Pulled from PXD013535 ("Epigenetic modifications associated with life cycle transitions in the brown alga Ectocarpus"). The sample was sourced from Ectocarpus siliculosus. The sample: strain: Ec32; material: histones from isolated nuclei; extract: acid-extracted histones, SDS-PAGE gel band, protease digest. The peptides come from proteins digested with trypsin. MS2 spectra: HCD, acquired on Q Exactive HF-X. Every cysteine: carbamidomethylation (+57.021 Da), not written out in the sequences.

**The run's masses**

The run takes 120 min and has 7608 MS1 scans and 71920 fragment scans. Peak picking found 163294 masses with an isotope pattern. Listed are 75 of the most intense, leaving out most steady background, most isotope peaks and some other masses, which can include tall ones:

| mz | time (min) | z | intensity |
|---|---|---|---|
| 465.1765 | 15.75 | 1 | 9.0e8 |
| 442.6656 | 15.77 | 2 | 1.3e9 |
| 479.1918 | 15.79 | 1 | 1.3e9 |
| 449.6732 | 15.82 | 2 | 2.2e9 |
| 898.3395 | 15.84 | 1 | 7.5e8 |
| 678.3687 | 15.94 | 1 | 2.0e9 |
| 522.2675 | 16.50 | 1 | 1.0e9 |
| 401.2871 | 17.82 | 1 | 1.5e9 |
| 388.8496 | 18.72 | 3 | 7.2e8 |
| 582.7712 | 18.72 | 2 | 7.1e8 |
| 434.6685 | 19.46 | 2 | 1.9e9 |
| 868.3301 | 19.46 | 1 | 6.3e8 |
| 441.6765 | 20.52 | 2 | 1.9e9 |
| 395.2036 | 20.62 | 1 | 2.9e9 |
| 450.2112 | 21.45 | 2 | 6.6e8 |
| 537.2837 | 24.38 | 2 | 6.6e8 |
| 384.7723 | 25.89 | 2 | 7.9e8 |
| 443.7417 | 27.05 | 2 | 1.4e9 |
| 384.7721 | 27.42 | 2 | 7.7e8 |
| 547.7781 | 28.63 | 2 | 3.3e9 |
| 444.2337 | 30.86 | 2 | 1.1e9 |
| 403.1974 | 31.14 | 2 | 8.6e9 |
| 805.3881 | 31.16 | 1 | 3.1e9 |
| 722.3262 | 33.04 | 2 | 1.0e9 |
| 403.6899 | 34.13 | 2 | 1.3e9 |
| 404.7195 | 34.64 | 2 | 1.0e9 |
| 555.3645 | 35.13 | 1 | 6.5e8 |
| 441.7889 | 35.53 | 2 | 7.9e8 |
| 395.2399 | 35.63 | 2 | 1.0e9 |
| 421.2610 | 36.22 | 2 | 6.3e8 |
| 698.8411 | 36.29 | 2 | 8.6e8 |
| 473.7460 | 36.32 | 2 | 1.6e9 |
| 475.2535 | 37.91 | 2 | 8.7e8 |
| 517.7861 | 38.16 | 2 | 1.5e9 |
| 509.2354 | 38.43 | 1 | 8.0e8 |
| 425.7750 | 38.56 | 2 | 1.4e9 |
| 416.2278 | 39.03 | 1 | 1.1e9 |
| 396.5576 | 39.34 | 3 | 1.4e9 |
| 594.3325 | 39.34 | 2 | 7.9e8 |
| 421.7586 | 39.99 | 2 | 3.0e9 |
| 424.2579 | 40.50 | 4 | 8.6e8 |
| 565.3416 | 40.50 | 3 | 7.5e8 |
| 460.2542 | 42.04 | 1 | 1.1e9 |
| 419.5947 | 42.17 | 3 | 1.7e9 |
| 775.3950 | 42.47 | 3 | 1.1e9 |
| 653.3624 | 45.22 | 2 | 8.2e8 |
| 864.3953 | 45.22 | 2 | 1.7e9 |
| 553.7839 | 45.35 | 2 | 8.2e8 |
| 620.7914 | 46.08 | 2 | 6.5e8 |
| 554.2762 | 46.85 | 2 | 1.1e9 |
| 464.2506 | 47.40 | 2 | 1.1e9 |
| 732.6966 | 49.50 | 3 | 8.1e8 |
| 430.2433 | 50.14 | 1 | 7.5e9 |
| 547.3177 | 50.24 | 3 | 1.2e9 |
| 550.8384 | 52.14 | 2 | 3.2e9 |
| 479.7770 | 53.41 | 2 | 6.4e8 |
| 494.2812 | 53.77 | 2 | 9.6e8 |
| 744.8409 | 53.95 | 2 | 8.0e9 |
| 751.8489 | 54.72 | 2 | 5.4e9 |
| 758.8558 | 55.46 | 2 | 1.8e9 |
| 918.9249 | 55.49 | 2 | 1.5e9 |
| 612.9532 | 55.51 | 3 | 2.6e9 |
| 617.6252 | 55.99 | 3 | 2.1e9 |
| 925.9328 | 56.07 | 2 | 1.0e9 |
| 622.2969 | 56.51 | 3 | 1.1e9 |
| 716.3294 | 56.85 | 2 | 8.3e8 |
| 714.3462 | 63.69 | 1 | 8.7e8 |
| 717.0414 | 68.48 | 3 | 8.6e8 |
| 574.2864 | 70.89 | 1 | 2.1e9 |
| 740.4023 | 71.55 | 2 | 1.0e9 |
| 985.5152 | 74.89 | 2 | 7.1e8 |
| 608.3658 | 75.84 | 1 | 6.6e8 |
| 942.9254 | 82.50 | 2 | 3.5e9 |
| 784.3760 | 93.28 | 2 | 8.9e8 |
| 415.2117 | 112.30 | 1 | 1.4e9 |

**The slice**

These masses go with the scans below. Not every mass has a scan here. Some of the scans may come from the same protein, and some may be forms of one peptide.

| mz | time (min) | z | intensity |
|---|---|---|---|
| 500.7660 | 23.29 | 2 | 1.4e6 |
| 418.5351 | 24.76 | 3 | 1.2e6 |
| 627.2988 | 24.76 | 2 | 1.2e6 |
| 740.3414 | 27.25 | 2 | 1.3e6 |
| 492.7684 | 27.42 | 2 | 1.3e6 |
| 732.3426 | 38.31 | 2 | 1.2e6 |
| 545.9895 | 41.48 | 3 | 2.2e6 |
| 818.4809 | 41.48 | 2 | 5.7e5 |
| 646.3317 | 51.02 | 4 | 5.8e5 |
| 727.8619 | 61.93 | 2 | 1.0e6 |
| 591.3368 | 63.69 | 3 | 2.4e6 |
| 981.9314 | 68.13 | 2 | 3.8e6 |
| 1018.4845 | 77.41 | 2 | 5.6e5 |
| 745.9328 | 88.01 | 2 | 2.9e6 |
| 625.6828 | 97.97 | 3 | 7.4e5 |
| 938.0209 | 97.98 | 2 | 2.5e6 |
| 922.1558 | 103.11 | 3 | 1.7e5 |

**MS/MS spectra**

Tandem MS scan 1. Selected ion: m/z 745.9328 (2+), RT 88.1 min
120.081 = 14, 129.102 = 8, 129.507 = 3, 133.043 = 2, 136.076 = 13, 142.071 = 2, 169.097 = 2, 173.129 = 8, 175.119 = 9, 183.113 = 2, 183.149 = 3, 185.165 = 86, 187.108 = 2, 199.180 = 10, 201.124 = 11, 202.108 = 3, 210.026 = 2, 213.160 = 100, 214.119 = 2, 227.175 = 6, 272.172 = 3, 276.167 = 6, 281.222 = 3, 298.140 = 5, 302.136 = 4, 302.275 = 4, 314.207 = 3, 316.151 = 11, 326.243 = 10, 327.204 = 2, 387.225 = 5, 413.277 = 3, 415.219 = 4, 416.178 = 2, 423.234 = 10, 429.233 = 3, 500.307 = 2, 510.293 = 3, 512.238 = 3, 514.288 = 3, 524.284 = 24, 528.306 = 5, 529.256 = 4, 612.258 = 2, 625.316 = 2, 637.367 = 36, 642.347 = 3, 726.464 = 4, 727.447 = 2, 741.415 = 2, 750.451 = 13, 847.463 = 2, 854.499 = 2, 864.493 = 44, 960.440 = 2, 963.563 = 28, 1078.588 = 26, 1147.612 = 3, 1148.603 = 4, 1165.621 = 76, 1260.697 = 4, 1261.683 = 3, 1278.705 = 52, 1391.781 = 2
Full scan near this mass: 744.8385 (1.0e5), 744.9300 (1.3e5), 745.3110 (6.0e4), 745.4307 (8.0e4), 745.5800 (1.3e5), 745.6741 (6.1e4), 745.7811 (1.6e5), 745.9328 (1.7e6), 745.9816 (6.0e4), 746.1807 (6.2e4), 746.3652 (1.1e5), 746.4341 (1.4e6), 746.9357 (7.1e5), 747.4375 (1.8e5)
Sequence: VLLSDVNILTFTR
Match confidence: 0.99
Alternative assignments: none
What each peak is: 175.119: y1 +R, 276.167: y2 +T, 423.234: y3 +F, 524.284: y4 +T, 637.367: y5 +L, 750.451: y6 +I, 864.493: y7 +N, 963.563: y8 +V, 1078.588: y9 +D, 1165.621: y10 +S, 1278.705: y11 +L, 1391.781: y12 +L, 213.160: b2 +VL, 326.243: b3 +L, 413.277: b4 +S, 528.306: b5 +D, 741.415: b7 +VN, 854.499: b8 +I, 847.463: y7-NH3, 1147.612: y10-H2O, 1148.603: y10-NH3, 1260.697: y11-H2O, 1261.683: y11-NH3, 510.293: b5-H2O, 185.165: a2, 500.307: a5, 173.129: internal LS-CO, 183.113: internal LS-H2O, 199.180: internal LL-CO, 201.124: internal LS, 214.119: internal VN, 227.175: internal LL, 298.140: internal LSD-H2O, 302.136: internal SDV, 314.207: internal LLS, 316.151: internal LSD, 327.204: internal VNI, 415.219: internal LSDV, 416.178: internal SDVN, 429.233: internal LLSD, 120.081: imm F

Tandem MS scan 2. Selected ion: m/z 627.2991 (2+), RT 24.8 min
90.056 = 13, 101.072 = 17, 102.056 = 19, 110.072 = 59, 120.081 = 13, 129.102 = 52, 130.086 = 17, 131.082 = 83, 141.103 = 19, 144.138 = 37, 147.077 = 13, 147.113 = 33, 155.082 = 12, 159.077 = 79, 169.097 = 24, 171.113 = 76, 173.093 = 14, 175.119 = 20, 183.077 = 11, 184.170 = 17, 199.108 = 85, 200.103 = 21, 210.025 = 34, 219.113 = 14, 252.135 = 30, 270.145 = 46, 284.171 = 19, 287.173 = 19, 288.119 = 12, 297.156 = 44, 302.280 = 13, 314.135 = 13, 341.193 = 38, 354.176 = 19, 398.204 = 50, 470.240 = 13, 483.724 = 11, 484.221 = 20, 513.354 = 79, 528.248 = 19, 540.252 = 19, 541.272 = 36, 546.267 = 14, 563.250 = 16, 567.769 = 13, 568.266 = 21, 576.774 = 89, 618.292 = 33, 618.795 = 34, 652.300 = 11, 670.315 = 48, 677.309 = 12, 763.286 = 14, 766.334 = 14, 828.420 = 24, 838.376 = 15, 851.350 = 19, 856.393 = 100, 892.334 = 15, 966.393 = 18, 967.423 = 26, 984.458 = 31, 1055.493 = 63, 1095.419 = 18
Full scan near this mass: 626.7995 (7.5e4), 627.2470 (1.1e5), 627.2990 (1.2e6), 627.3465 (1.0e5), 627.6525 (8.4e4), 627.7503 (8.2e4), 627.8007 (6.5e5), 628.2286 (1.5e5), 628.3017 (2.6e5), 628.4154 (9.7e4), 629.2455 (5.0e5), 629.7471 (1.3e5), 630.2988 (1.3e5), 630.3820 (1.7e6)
Sequence: TPAQWEAEGHK
Match confidence: 0.99
Alternative assignments: none
What each peak is: 147.113: y1 +K, 284.171: y2 +H, 341.193: y3 +G, 470.240: y4 +E, 541.272: y5 +A, 670.315: y6 +E, 856.393: y7 +W, 984.458: y8 +Q, 1055.493: y9 +A, 528.248: y9 2+, 576.774: y10 2+ +P, 199.108: b2 +TP, 270.145: b3 +A, 398.204: b4 +Q, 129.102: y1-H2O, 130.086: y1-NH3, 652.300: y6-H2O, 838.376: y7-H2O, 967.423: y8-NH3, 483.724: y8-H2O 2+, 484.221: y8-NH3 2+, 567.769: y10-H2O 2+, 568.266: y10-NH3 2+, 252.135: b3-H2O, 171.113: a2, 618.292: precursor-H2O 2+, 141.103: internal PA-CO, 169.097: internal PA, 200.103: internal AQ, 297.156: internal PAQ, 101.072: imm Q, 102.056: imm E, 110.072: imm H, 618.795: precursor-H2O 2+ 13C

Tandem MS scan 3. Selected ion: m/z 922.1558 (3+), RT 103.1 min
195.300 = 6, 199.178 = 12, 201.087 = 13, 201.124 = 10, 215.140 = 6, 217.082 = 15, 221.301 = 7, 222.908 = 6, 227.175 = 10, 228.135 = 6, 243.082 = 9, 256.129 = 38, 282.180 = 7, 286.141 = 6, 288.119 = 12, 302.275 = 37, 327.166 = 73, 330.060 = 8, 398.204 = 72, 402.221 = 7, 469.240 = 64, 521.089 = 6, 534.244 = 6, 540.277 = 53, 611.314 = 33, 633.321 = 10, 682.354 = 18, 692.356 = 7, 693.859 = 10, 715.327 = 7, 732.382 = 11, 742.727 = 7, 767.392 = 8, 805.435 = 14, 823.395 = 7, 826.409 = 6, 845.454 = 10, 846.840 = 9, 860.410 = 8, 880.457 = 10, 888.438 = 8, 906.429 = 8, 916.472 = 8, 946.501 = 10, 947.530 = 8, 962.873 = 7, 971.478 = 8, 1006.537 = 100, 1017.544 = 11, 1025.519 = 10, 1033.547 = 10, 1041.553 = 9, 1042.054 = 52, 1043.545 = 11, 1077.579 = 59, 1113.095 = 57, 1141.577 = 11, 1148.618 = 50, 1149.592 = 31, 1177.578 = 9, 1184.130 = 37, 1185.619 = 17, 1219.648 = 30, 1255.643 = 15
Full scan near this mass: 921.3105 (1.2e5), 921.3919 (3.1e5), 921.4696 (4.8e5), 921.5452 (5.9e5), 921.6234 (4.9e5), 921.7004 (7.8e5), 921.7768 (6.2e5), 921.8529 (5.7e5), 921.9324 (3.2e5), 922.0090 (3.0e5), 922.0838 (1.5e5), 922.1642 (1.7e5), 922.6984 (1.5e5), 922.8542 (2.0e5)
Sequence: [Acetyl]-AAAAAAAAAAPGAQRLEQVVELFQNQR
Match confidence: 0.90
Alternative assignments: none
What each peak is: 692.356: y5, 805.435: y6 +L, 1033.547: y8 +VE, 1006.537: y17 2+, 1042.054: y18 2+ +A, 1077.579: y19 2+ +A, 1113.095: y20 2+ +A, 1148.618: y21 2+ +A, 1184.130: y22 2+ +A, 1219.648: y23 2+ +A, 256.129: b3 +[Acetyl]-AAA, 327.166: b4 +A, 398.204: b5 +A, 469.240: b6 +A, 540.277: b7 +A, 611.314: b8 +A, 682.354: b9 +A, 228.135: a3, 916.472: precursor-NH3 3+

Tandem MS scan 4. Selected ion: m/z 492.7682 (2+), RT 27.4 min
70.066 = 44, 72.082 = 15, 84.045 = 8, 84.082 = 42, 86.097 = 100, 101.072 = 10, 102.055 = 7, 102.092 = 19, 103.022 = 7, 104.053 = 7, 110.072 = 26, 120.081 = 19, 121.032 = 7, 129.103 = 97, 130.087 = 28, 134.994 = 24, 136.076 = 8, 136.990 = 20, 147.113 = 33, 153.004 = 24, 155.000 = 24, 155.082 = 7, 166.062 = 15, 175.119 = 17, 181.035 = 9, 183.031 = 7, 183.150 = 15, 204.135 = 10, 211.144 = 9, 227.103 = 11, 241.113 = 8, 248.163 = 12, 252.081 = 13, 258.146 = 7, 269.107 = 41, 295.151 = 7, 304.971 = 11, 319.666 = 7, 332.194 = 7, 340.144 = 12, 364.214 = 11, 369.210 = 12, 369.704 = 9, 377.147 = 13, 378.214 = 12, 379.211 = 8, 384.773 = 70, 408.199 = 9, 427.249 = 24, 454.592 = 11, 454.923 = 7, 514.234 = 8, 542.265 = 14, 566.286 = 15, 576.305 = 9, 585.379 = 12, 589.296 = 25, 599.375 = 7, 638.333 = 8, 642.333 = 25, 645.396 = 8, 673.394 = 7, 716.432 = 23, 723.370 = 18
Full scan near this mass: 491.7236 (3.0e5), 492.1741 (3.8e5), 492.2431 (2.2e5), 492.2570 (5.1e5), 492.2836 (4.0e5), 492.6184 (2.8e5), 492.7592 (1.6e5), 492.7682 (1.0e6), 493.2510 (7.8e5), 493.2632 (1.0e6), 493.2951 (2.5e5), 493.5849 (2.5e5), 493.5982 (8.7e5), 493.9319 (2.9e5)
Sequence: MHALSIQGK
Match confidence: 0.99
Alternative assignments: none
What each peak is: 147.113: y1 +K, 204.135: y2 +G, 332.194: y3 +Q, 645.396: y6 +LSI, 716.432: y7 +A, 427.249: y8 2+ +H, 269.107: b2 +MH, 340.144: b3 +A, 129.103: y1-H2O, 130.087: y1-NH3, 258.146: y5-NH3 2+, 241.113: a2, 84.045: imm Q-NH3, 84.082: imm K-NH3, 86.097: imm L/I, 101.072: imm Q, 104.053: imm M, 110.072: imm H
Likely interfering peptide: NRENKIFNDVTK/3 at m/z 493.26, with 248.163: y2, 514.234: b4, 576.305: y5, 642.333: b5, 723.370: y6

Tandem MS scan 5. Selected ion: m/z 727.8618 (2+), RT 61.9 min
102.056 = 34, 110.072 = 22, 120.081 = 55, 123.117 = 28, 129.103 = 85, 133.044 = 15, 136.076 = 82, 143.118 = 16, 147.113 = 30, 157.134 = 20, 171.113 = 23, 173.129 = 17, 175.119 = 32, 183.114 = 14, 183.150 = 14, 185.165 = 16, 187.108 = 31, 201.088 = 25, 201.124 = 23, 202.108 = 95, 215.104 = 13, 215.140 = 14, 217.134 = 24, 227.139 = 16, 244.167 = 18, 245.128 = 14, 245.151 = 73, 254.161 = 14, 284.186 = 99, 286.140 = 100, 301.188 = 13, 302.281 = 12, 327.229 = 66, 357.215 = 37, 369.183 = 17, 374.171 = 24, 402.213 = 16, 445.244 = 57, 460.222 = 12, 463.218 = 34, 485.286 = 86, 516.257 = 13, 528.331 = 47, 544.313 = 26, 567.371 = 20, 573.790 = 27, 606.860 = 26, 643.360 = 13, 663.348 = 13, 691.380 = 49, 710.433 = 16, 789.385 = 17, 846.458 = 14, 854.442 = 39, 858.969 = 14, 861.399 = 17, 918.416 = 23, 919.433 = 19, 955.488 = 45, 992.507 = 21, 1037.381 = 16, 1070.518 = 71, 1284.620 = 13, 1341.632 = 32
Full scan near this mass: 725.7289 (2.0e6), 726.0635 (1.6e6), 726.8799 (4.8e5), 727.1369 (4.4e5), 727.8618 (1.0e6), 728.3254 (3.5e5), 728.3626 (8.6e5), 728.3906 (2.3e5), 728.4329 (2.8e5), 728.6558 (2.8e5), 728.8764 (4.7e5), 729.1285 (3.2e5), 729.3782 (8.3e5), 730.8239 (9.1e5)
Sequence: IGDVDTYFVGSGPK
Match confidence: 0.99
Alternative assignments: none
What each peak is: 147.113: y1 +K, 244.167: y2 +P, 301.188: y3 +G, 445.244: y5 +GS, 544.313: y6 +V, 691.380: y7 +F, 854.442: y8 +Y, 955.488: y9 +T, 1070.518: y10 +D, 1284.620: y12 +DV, 1341.632: y13 +G, 171.113: b2 +IG, 286.140: b3 +D, 129.103: y1-H2O, 227.139: y2-NH3, 143.118: a2, 120.081: imm F, 136.076: imm Y

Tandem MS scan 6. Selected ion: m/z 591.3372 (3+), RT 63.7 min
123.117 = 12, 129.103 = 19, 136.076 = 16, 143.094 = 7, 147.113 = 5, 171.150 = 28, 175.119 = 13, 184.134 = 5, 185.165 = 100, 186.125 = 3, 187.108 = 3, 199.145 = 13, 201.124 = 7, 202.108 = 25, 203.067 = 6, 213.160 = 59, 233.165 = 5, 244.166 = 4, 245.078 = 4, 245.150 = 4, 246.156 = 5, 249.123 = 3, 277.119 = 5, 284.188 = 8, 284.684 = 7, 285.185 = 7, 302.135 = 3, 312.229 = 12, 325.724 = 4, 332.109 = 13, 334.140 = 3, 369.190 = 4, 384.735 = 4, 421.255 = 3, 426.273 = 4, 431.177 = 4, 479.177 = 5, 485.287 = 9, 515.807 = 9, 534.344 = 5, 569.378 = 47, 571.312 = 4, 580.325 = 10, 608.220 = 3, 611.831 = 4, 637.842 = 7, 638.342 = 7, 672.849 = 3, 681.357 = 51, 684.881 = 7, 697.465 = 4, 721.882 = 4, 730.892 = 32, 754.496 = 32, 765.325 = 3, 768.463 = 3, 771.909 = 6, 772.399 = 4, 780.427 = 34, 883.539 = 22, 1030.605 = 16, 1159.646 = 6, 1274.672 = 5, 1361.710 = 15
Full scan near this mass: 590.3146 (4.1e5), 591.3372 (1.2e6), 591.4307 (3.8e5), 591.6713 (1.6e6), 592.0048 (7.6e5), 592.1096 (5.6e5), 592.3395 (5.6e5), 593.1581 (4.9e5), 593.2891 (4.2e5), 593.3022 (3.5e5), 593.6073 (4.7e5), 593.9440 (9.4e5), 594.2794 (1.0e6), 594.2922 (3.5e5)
Sequence: VIVVSDEFEGKPLLAR
Match confidence: 0.99
Alternative assignments: none
What each peak is: 175.119: y1 +R, 246.156: y2 +A, 569.378: y5 +PLL, 754.496: y7 +GK, 883.539: y8 +E, 1030.605: y9 +F, 515.807: y9 2+, 1159.646: y10 +E, 580.325: y10 2+, 1274.672: y11 +D, 637.842: y11 2+, 1361.710: y12 +S, 681.357: y12 2+, 730.892: y13 2+ +V, 780.427: y14 2+ +V, 213.160: b2 +VI, 312.229: b3 +V, 672.849: y12-NH3 2+, 721.882: y13-H2O 2+, 771.909: y14-NH3 2+, 185.165: a2, 171.150: internal VV-CO, 186.125: internal GK, 187.108: internal VS, 199.145: internal VV, 203.067: internal SD, 245.078: internal DE, 249.123: internal EF-CO, 277.119: internal EF, 302.135: internal VSD, 332.109: internal SDE, 334.140: internal FEG, 431.177: internal VSDE, 479.177: internal SDEF, 638.342: y11 2+ 13C

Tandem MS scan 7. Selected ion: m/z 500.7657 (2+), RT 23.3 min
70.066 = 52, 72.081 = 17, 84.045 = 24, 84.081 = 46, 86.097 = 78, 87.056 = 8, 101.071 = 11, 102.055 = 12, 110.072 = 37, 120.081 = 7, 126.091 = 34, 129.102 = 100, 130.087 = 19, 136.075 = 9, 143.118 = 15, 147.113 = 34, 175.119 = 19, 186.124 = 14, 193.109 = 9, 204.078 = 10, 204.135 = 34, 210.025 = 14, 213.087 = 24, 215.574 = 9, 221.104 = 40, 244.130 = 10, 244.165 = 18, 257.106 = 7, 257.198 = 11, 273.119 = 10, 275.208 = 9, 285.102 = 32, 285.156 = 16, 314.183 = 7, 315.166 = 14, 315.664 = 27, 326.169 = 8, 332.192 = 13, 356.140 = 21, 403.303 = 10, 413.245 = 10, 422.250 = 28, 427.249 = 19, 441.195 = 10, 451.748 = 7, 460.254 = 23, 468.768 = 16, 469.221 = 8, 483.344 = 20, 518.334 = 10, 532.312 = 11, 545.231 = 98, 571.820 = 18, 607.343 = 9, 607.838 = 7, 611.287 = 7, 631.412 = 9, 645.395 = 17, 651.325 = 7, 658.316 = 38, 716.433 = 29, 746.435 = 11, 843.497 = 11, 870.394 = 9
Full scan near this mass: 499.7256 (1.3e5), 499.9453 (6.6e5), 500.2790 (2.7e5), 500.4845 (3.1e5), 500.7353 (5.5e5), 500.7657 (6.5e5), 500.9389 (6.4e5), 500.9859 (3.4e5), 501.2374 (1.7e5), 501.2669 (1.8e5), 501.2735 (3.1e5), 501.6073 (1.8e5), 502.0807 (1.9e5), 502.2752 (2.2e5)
Against scan 4, this peptide measures about 16.00 Da heavier. Recurring here: scan 4's y1, y2, y3, y6, y7 and y8 2+. Moved by the same mass: that scan's b2 to 285.102, b3 to 356.140.
Sequence: M[Oxidation]HALSIQGK
Match confidence: 0.99
Alternative assignments: none
What each peak is: 147.113: y1 +K, 204.135: y2 +G, 332.192: y3 +Q, 532.312: y5 +SI, 645.395: y6 +L, 716.433: y7 +A, 427.249: y8 2+ +H, 285.102: b2 +M[Oxidation]H, 356.140: b3 +A, 469.221: b4 +L, 129.102: y1-H2O, 130.087: y1-NH3, 186.124: y2-H2O, 314.183: y3-H2O, 315.166: y3-NH3, 221.104: b2-CH4SO, 651.325: b6-H2O, 326.169: b6-H2O 2+, 257.106: a2, 468.768: precursor-CH4SO 2+, 84.045: imm Q-NH3, 84.081: imm K-NH3, 86.097: imm L/I, 101.071: imm Q, 110.072: imm H
Likely interfering peptide: ADRSDIPDIDKKK/3 at m/z 500.94, with 275.208: y2, 403.303: y3, 518.334: y4, 545.231: b5, 631.412: y5, 658.316: b6, 843.497: y7, 870.394: b8

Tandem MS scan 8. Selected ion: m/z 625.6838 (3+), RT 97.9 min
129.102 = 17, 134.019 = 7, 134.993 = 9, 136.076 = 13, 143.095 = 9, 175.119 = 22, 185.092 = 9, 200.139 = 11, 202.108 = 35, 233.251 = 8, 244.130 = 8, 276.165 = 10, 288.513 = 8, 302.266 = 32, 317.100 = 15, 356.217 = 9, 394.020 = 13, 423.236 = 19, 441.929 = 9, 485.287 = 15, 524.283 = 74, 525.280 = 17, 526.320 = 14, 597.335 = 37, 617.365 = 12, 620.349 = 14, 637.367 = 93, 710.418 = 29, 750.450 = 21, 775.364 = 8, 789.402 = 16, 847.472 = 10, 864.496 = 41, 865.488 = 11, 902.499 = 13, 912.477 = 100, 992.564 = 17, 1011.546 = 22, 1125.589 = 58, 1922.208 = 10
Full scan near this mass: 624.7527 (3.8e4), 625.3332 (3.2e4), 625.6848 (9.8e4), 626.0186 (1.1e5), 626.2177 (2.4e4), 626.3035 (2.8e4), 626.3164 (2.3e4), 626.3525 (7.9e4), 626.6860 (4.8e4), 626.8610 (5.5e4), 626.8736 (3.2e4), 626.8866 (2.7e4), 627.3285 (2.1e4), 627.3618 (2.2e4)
Compared with scan 1, the neutral mass is about 384.18 Da heavier. The peaks in common include scan 1's y1, y2, y3, y4, y5, y6 and y7. Shifted by that mass: scan 1's b2 to 597.335 (b5 here), b3 to 710.418 (b6 here), b5 to 912.477 (b8 here), b7 to 1125.589 (b10 here).
Sequence: [Acetyl]-ADRVLLSDVNILTFTR
Match confidence: 0.99
Alternative assignments: none
What each peak is: 175.119: y1 +R, 276.165: y2 +T, 423.236: y3 +F, 524.283: y4 +T, 637.367: y5 +L, 750.450: y6 +I, 864.496: y7 +N, 597.335: b5, 710.418: b6 +L, 912.477: b8 +SD, 1011.546: b9 +V, 1125.589: b10 +N, 847.472: y7-NH3

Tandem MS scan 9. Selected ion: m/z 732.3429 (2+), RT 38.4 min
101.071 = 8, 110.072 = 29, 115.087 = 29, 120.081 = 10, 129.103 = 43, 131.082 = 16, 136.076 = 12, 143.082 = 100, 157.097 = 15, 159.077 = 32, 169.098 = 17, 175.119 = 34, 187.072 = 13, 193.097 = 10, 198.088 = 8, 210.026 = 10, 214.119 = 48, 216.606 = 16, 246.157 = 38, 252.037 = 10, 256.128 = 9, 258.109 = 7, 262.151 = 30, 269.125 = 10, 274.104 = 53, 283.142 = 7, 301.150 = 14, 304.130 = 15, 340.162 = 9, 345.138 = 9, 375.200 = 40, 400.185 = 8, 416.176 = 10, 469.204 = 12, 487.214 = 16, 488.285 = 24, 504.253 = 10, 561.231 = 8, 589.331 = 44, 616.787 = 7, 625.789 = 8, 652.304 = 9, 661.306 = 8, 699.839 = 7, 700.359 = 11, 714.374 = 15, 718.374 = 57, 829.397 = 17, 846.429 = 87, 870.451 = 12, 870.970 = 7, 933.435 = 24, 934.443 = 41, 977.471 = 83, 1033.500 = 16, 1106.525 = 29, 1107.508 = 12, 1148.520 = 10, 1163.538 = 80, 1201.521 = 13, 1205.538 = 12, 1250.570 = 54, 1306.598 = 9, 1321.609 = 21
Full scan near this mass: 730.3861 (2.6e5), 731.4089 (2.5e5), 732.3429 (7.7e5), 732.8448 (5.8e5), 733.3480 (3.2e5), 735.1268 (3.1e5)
Sequence: AAASGEMQETIEAR
Match confidence: 0.99
Alternative assignments: none
What each peak is: 175.119: y1 +R, 246.157: y2 +A, 375.200: y3 +E, 488.285: y4 +I, 589.331: y5 +T, 718.374: y6 +E, 846.429: y7 +Q, 977.471: y8 +M, 1106.525: y9 +E, 1163.538: y10 +G, 1250.570: y11 +S, 625.789: y11 2+, 1321.609: y12 +A, 661.306: y12 2+, 143.082: b2 +AA, 214.119: b3 +A, 301.150: b4 +S, 487.214: b6 +GE, 700.359: y6-H2O, 616.787: y11-H2O 2+, 652.304: y12-H2O 2+, 283.142: b4-H2O, 340.162: b5-H2O, 469.204: b6-H2O, 115.087: a2, 131.082: internal AS-CO, 159.077: internal AS, 187.072: internal GE, 258.109: internal QE, 274.104: internal SGE, 345.138: internal ASGE, 101.071: imm Q

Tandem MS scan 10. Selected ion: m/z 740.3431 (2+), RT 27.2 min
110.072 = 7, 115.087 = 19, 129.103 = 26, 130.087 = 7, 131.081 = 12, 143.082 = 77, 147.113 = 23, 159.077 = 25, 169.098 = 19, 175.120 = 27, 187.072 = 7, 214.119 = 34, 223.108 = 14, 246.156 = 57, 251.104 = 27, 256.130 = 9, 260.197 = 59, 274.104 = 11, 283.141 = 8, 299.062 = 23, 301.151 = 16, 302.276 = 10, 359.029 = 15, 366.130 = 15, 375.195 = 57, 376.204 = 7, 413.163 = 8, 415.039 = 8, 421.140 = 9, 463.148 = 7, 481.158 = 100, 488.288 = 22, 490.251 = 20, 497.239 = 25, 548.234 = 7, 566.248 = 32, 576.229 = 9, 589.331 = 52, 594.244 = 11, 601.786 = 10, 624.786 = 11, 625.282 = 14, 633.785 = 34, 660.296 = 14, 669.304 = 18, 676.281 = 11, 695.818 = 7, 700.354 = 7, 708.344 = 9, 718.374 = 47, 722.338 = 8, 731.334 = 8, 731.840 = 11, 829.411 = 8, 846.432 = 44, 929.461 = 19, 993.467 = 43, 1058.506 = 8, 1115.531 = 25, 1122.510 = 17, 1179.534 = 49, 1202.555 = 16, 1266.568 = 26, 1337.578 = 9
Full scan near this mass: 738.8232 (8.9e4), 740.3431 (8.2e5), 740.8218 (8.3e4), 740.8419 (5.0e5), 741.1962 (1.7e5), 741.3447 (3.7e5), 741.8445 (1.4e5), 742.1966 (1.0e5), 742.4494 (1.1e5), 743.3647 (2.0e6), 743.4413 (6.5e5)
Relative to scan 9, the neutral mass is about 16.00 Da heavier. Shared peaks include scan 9's b4, y1, y2, y3, y4, y5, y6 and y7. Shifted by that mass, divided by the ion's charge: scan 9's y8 to 993.467, y9 to 1122.510, y10 to 1179.534, y11 to 1266.568, y11 2+ to 633.785.
Sequence: AAASGEM[Oxidation]QETIEAR
Match confidence: 0.99
Alternative assignments: none
What each peak is: 175.120: y1 +R, 246.156: y2 +A, 375.195: y3 +E, 488.288: y4 +I, 589.331: y5 +T, 718.374: y6 +E, 846.432: y7 +Q, 993.467: y8 +M[Oxidation], 497.239: y8 2+, 1122.510: y9 +E, 1179.534: y10 +G, 1266.568: y11 +S, 633.785: y11 2+, 669.304: y12 2+ +A, 143.082: b2 +AA, 214.119: b3 +A, 301.151: b4 +S, 829.411: y7-NH3, 1058.506: y9-CH4SO, 1115.531: y10-CH4SO, 601.786: y11-CH4SO 2+, 624.786: y11-H2O 2+, 660.296: y12-H2O 2+, 695.818: y13-H2O 2+, 283.141: b4-H2O, 115.087: a2, 708.344: precursor-CH4SO 2+, 731.334: precursor-H2O 2+, 131.081: internal AS-CO, 159.077: internal AS, 187.072: internal GE, 274.104: internal SGE, 421.140: internal SGEM[Oxidation], 625.282: y11-H2O 2+ 13C, 731.840: precursor-H2O 2+ 13C

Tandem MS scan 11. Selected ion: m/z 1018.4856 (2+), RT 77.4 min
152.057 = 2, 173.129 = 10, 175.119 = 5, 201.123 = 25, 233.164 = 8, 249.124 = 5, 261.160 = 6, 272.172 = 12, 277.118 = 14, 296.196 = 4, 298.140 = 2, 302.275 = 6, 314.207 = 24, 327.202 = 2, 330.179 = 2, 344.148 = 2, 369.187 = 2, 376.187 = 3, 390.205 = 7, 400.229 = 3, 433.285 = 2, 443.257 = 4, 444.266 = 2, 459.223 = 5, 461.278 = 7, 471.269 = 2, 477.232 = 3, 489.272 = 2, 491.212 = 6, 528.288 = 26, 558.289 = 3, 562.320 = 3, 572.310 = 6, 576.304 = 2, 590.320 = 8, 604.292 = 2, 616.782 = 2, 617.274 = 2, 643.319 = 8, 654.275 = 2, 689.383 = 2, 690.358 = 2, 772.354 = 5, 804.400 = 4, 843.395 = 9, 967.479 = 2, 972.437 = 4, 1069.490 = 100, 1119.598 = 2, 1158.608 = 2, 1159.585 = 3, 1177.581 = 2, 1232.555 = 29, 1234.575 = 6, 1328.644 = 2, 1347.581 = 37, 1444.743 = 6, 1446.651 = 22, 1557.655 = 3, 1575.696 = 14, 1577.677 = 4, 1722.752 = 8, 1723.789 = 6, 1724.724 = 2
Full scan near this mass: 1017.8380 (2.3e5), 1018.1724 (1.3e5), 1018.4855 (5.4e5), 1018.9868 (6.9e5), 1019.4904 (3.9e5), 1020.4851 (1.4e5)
Sequence: SLLFEVDYPEAEDGAQPR
Match confidence: 0.99
Alternative assignments: none
What each peak is: 175.119: y1 +R, 272.172: y2 +P, 400.229: y3 +Q, 471.269: y4 +A, 528.288: y5 +G, 643.319: y6 +D, 772.354: y7 +E, 843.395: y8 +A, 972.437: y9 +E, 1069.490: y10 +P, 1232.555: y11 +Y, 616.782: y11 2+, 1347.581: y12 +D, 1446.651: y13 +V, 1575.696: y14 +E, 1722.752: y15 +F, 201.123: b2 +SL, 314.207: b3 +L, 461.278: b4 +F, 590.320: b5 +E, 689.383: b6 +V, 967.479: b8 +DY, 296.196: b3-H2O, 572.310: b5-H2O, 173.129: a2, 562.320: a5, 233.164: internal LF-CO, 249.124: internal FE-CO, 261.160: internal LF, 277.118: internal FE, 298.140: internal PEA, 344.148: internal EVD, 376.187: internal FEV, 390.205: internal LFE, 489.272: internal LFEV, 491.212: internal FEVD

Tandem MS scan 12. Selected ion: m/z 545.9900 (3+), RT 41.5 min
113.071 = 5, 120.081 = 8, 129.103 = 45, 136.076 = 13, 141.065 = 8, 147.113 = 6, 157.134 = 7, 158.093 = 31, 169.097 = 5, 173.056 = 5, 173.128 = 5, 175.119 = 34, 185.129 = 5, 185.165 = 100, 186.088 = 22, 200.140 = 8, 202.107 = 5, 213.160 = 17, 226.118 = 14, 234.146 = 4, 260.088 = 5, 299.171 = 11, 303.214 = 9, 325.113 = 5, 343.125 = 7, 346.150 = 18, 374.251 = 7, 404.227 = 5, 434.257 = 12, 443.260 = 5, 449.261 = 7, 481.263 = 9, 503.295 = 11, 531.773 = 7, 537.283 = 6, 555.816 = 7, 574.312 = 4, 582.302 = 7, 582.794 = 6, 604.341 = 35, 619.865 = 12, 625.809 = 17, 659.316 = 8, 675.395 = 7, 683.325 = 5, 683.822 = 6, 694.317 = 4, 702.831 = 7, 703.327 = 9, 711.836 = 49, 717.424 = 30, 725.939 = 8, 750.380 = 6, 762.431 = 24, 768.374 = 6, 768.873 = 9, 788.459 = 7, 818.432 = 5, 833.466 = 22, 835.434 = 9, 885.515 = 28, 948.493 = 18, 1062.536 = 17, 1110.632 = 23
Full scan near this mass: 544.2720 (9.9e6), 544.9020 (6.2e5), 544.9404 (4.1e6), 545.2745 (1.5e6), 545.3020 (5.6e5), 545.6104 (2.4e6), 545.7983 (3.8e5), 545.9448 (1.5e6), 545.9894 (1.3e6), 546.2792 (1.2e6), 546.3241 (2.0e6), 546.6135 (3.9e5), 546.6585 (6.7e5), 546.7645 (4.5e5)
Sequence: NALVKPQPAITVQTR
Match confidence: 0.99
Alternative assignments: none
What each peak is: 175.119: y1 +R, 404.227: y3 +QT, 503.295: y4 +V, 604.341: y5 +T, 717.424: y6 +I, 788.459: y7 +A, 885.515: y8 +P, 443.260: y8 2+, 1110.632: y10 +PQ, 555.816: y10 2+, 619.865: y11 2+ +K, 725.939: y13 2+ +LV, 186.088: b2 +NA, 299.171: b3 +L, 434.257: y8-H2O 2+, 158.093: a2

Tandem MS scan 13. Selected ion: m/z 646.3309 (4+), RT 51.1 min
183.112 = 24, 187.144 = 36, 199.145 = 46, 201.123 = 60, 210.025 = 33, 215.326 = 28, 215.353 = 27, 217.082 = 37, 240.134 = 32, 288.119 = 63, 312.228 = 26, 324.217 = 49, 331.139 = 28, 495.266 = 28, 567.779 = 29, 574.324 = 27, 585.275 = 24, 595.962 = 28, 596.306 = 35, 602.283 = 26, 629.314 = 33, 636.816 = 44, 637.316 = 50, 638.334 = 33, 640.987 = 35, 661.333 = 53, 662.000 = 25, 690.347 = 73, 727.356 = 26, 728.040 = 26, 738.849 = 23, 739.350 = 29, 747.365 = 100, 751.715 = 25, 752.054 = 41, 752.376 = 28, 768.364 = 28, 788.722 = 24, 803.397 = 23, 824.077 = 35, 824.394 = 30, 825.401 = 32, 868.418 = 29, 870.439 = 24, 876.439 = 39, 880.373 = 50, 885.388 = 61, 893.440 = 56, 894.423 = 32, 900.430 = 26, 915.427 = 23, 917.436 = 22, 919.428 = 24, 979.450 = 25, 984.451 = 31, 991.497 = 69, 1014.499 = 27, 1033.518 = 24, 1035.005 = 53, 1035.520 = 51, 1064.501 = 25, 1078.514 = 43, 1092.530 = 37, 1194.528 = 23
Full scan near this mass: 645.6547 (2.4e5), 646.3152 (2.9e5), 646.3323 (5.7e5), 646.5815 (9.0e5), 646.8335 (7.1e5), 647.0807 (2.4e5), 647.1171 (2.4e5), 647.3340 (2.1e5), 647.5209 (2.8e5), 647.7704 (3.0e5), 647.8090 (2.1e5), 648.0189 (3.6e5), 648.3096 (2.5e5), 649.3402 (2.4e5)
Sequence: LSEALSPVHLEVINESHMHSGPAK
Match confidence: 0.90
Alternative assignments: none
What each peak is: 596.306: y6, 727.356: y7 +M, 1194.528: y11, 768.364: y14 2+ +EVI, 893.440: y16 2+ +HL, 595.962: y16 3+, 991.497: y18 2+ +PV, 661.333: y18 3+, 1035.005: y19 2+ +S, 690.347: y19 3+, 728.040: y20 3+ +L, 751.715: y21 3+ +A, 201.123: b2 +LS, 183.112: b2-H2O, 288.119: internal SEA, 752.054: y21 3+ 13C

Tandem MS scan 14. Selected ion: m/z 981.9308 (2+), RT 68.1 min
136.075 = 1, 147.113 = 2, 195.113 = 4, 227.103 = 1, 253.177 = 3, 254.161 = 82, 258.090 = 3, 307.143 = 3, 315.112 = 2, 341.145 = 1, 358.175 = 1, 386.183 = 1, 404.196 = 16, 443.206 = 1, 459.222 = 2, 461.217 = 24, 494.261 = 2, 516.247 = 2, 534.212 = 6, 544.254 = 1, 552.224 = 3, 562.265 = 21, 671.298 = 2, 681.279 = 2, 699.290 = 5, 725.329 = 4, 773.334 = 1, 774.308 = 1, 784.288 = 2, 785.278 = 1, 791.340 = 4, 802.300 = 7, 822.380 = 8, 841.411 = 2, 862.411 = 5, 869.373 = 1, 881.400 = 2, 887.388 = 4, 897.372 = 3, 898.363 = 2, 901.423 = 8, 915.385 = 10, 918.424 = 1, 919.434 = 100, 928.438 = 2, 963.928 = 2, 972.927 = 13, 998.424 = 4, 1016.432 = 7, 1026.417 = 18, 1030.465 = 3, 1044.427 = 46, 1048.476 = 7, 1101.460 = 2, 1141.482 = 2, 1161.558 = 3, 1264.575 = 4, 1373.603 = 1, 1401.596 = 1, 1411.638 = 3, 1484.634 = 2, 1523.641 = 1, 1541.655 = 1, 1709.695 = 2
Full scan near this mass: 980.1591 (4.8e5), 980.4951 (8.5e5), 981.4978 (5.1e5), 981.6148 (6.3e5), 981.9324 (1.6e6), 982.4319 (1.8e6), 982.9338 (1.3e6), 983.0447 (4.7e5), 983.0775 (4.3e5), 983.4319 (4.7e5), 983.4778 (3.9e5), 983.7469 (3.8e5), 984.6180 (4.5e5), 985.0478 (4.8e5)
Sequence: no peptide assigned

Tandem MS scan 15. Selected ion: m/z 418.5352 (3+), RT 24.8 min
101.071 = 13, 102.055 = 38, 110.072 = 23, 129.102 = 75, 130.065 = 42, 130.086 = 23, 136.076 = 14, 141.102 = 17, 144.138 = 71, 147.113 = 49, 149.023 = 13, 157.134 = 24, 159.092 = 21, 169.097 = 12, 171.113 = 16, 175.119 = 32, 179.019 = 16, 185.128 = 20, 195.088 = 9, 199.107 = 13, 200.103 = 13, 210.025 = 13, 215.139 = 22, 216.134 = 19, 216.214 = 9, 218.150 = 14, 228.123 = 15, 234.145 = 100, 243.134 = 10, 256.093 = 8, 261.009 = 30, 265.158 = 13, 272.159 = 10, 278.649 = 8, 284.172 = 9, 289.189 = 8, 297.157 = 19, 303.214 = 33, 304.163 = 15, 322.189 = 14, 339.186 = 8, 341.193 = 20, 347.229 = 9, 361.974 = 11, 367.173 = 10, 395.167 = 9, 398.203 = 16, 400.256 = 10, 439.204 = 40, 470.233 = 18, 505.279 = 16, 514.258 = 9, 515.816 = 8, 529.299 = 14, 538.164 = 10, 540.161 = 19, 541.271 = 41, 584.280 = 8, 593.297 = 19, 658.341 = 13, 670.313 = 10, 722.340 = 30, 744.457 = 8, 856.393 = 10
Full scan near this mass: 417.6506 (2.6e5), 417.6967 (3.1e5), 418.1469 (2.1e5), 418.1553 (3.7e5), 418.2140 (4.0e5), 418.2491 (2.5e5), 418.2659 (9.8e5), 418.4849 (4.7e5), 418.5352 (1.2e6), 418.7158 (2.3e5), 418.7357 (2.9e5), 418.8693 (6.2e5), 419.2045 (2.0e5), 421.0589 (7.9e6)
The same neutral mass as scan 2, in a different charge state and at about the same time. The peaks in common include scan 2's b4, y1, y2, y3, y4, y5, y6 and y7.
Sequence: TPAQWEAEGHK
Match confidence: 0.99
Alternative assignments: none
What each peak is: 147.113: y1 +K, 284.172: y2 +H, 341.193: y3 +G, 470.233: y4 +E, 541.271: y5 +A, 670.313: y6 +E, 856.393: y7 +W, 199.107: b2 +TP, 398.203: b4 +AQ, 584.280: b5 +W, 129.102: y1-H2O, 130.086: y1-NH3, 171.113: a2, 297.157: internal PAQ, 395.167: internal AEGH, 101.071: imm Q, 102.055: imm E, 110.072: imm H, 159.092: imm W

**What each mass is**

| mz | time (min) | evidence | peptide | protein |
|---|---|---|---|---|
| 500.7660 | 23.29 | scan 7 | M[Oxidation]HALSIQGK | BolA |
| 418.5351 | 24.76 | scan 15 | TPAQWEAEGHK | BolA |
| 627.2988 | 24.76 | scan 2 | TPAQWEAEGHK | BolA |
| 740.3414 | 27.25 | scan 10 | AAASGEM[Oxidation]QETIEAR | BolA |
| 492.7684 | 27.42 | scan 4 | MHALSIQGK | BolA |
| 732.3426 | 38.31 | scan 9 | AAASGEMQETIEAR | BolA |
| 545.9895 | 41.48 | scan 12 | NALVKPQPAITVQTR | Matrin-type domain-containing protein (D8LTA0) |
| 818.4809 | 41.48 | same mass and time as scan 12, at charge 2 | NALVKPQPAITVQTR | Matrin-type domain-containing protein (D8LTA0) |
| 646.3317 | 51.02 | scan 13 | LSEALSPVHLEVINESHMHSGPAK | BolA |
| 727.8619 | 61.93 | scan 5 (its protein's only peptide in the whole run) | IGDVDTYFVGSGPK | Dienelactone hydrolase domain-containing protein (D7FRF8) (rests on one peptide) |
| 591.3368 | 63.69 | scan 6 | VIVVSDEFEGKPLLAR | BolA |
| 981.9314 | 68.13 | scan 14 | unassigned | - |
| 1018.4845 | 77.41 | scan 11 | SLLFEVDYPEAEDGAQPR | Matrin-type domain-containing protein (D8LTA0) |
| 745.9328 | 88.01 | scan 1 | VLLSDVNILTFTR | Store-operated calcium entry-associated regulatory factor (D7FTF2) |
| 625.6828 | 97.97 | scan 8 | [Acetyl]-ADRVLLSDVNILTFTR | Store-operated calcium entry-associated regulatory factor (D7FTF2) |
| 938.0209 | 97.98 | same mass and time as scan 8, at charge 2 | [Acetyl]-ADRVLLSDVNILTFTR | Store-operated calcium entry-associated regulatory factor (D7FTF2) |
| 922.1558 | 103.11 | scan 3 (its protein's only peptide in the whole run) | [Acetyl]-AAAAAAAAAAPGAQRLEQVVELFQNQR | C2 domain-containing protein (D8LJF0) (rests on one peptide) |

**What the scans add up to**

- Scans 1 and 8: 2 peptides of Store-operated calcium entry-associated regulatory factor (Esi_0025_0068, D7FTF2). These scans cover residues 2-17 of its 351 residues.
- Scans 2, 4, 6, 7, 9, 10, 13 and 15: 5 peptides of BolA protein (BolA, D8LTH4). These scans cover residues 61-98, 104-119 and 135-154 of its 171 residues.
- Scans 11 and 12: 2 peptides of Matrin-type domain-containing protein (Esi_0081_0065, D8LTA0). These scans cover residues 171-185 and 209-226 of its 301 residues.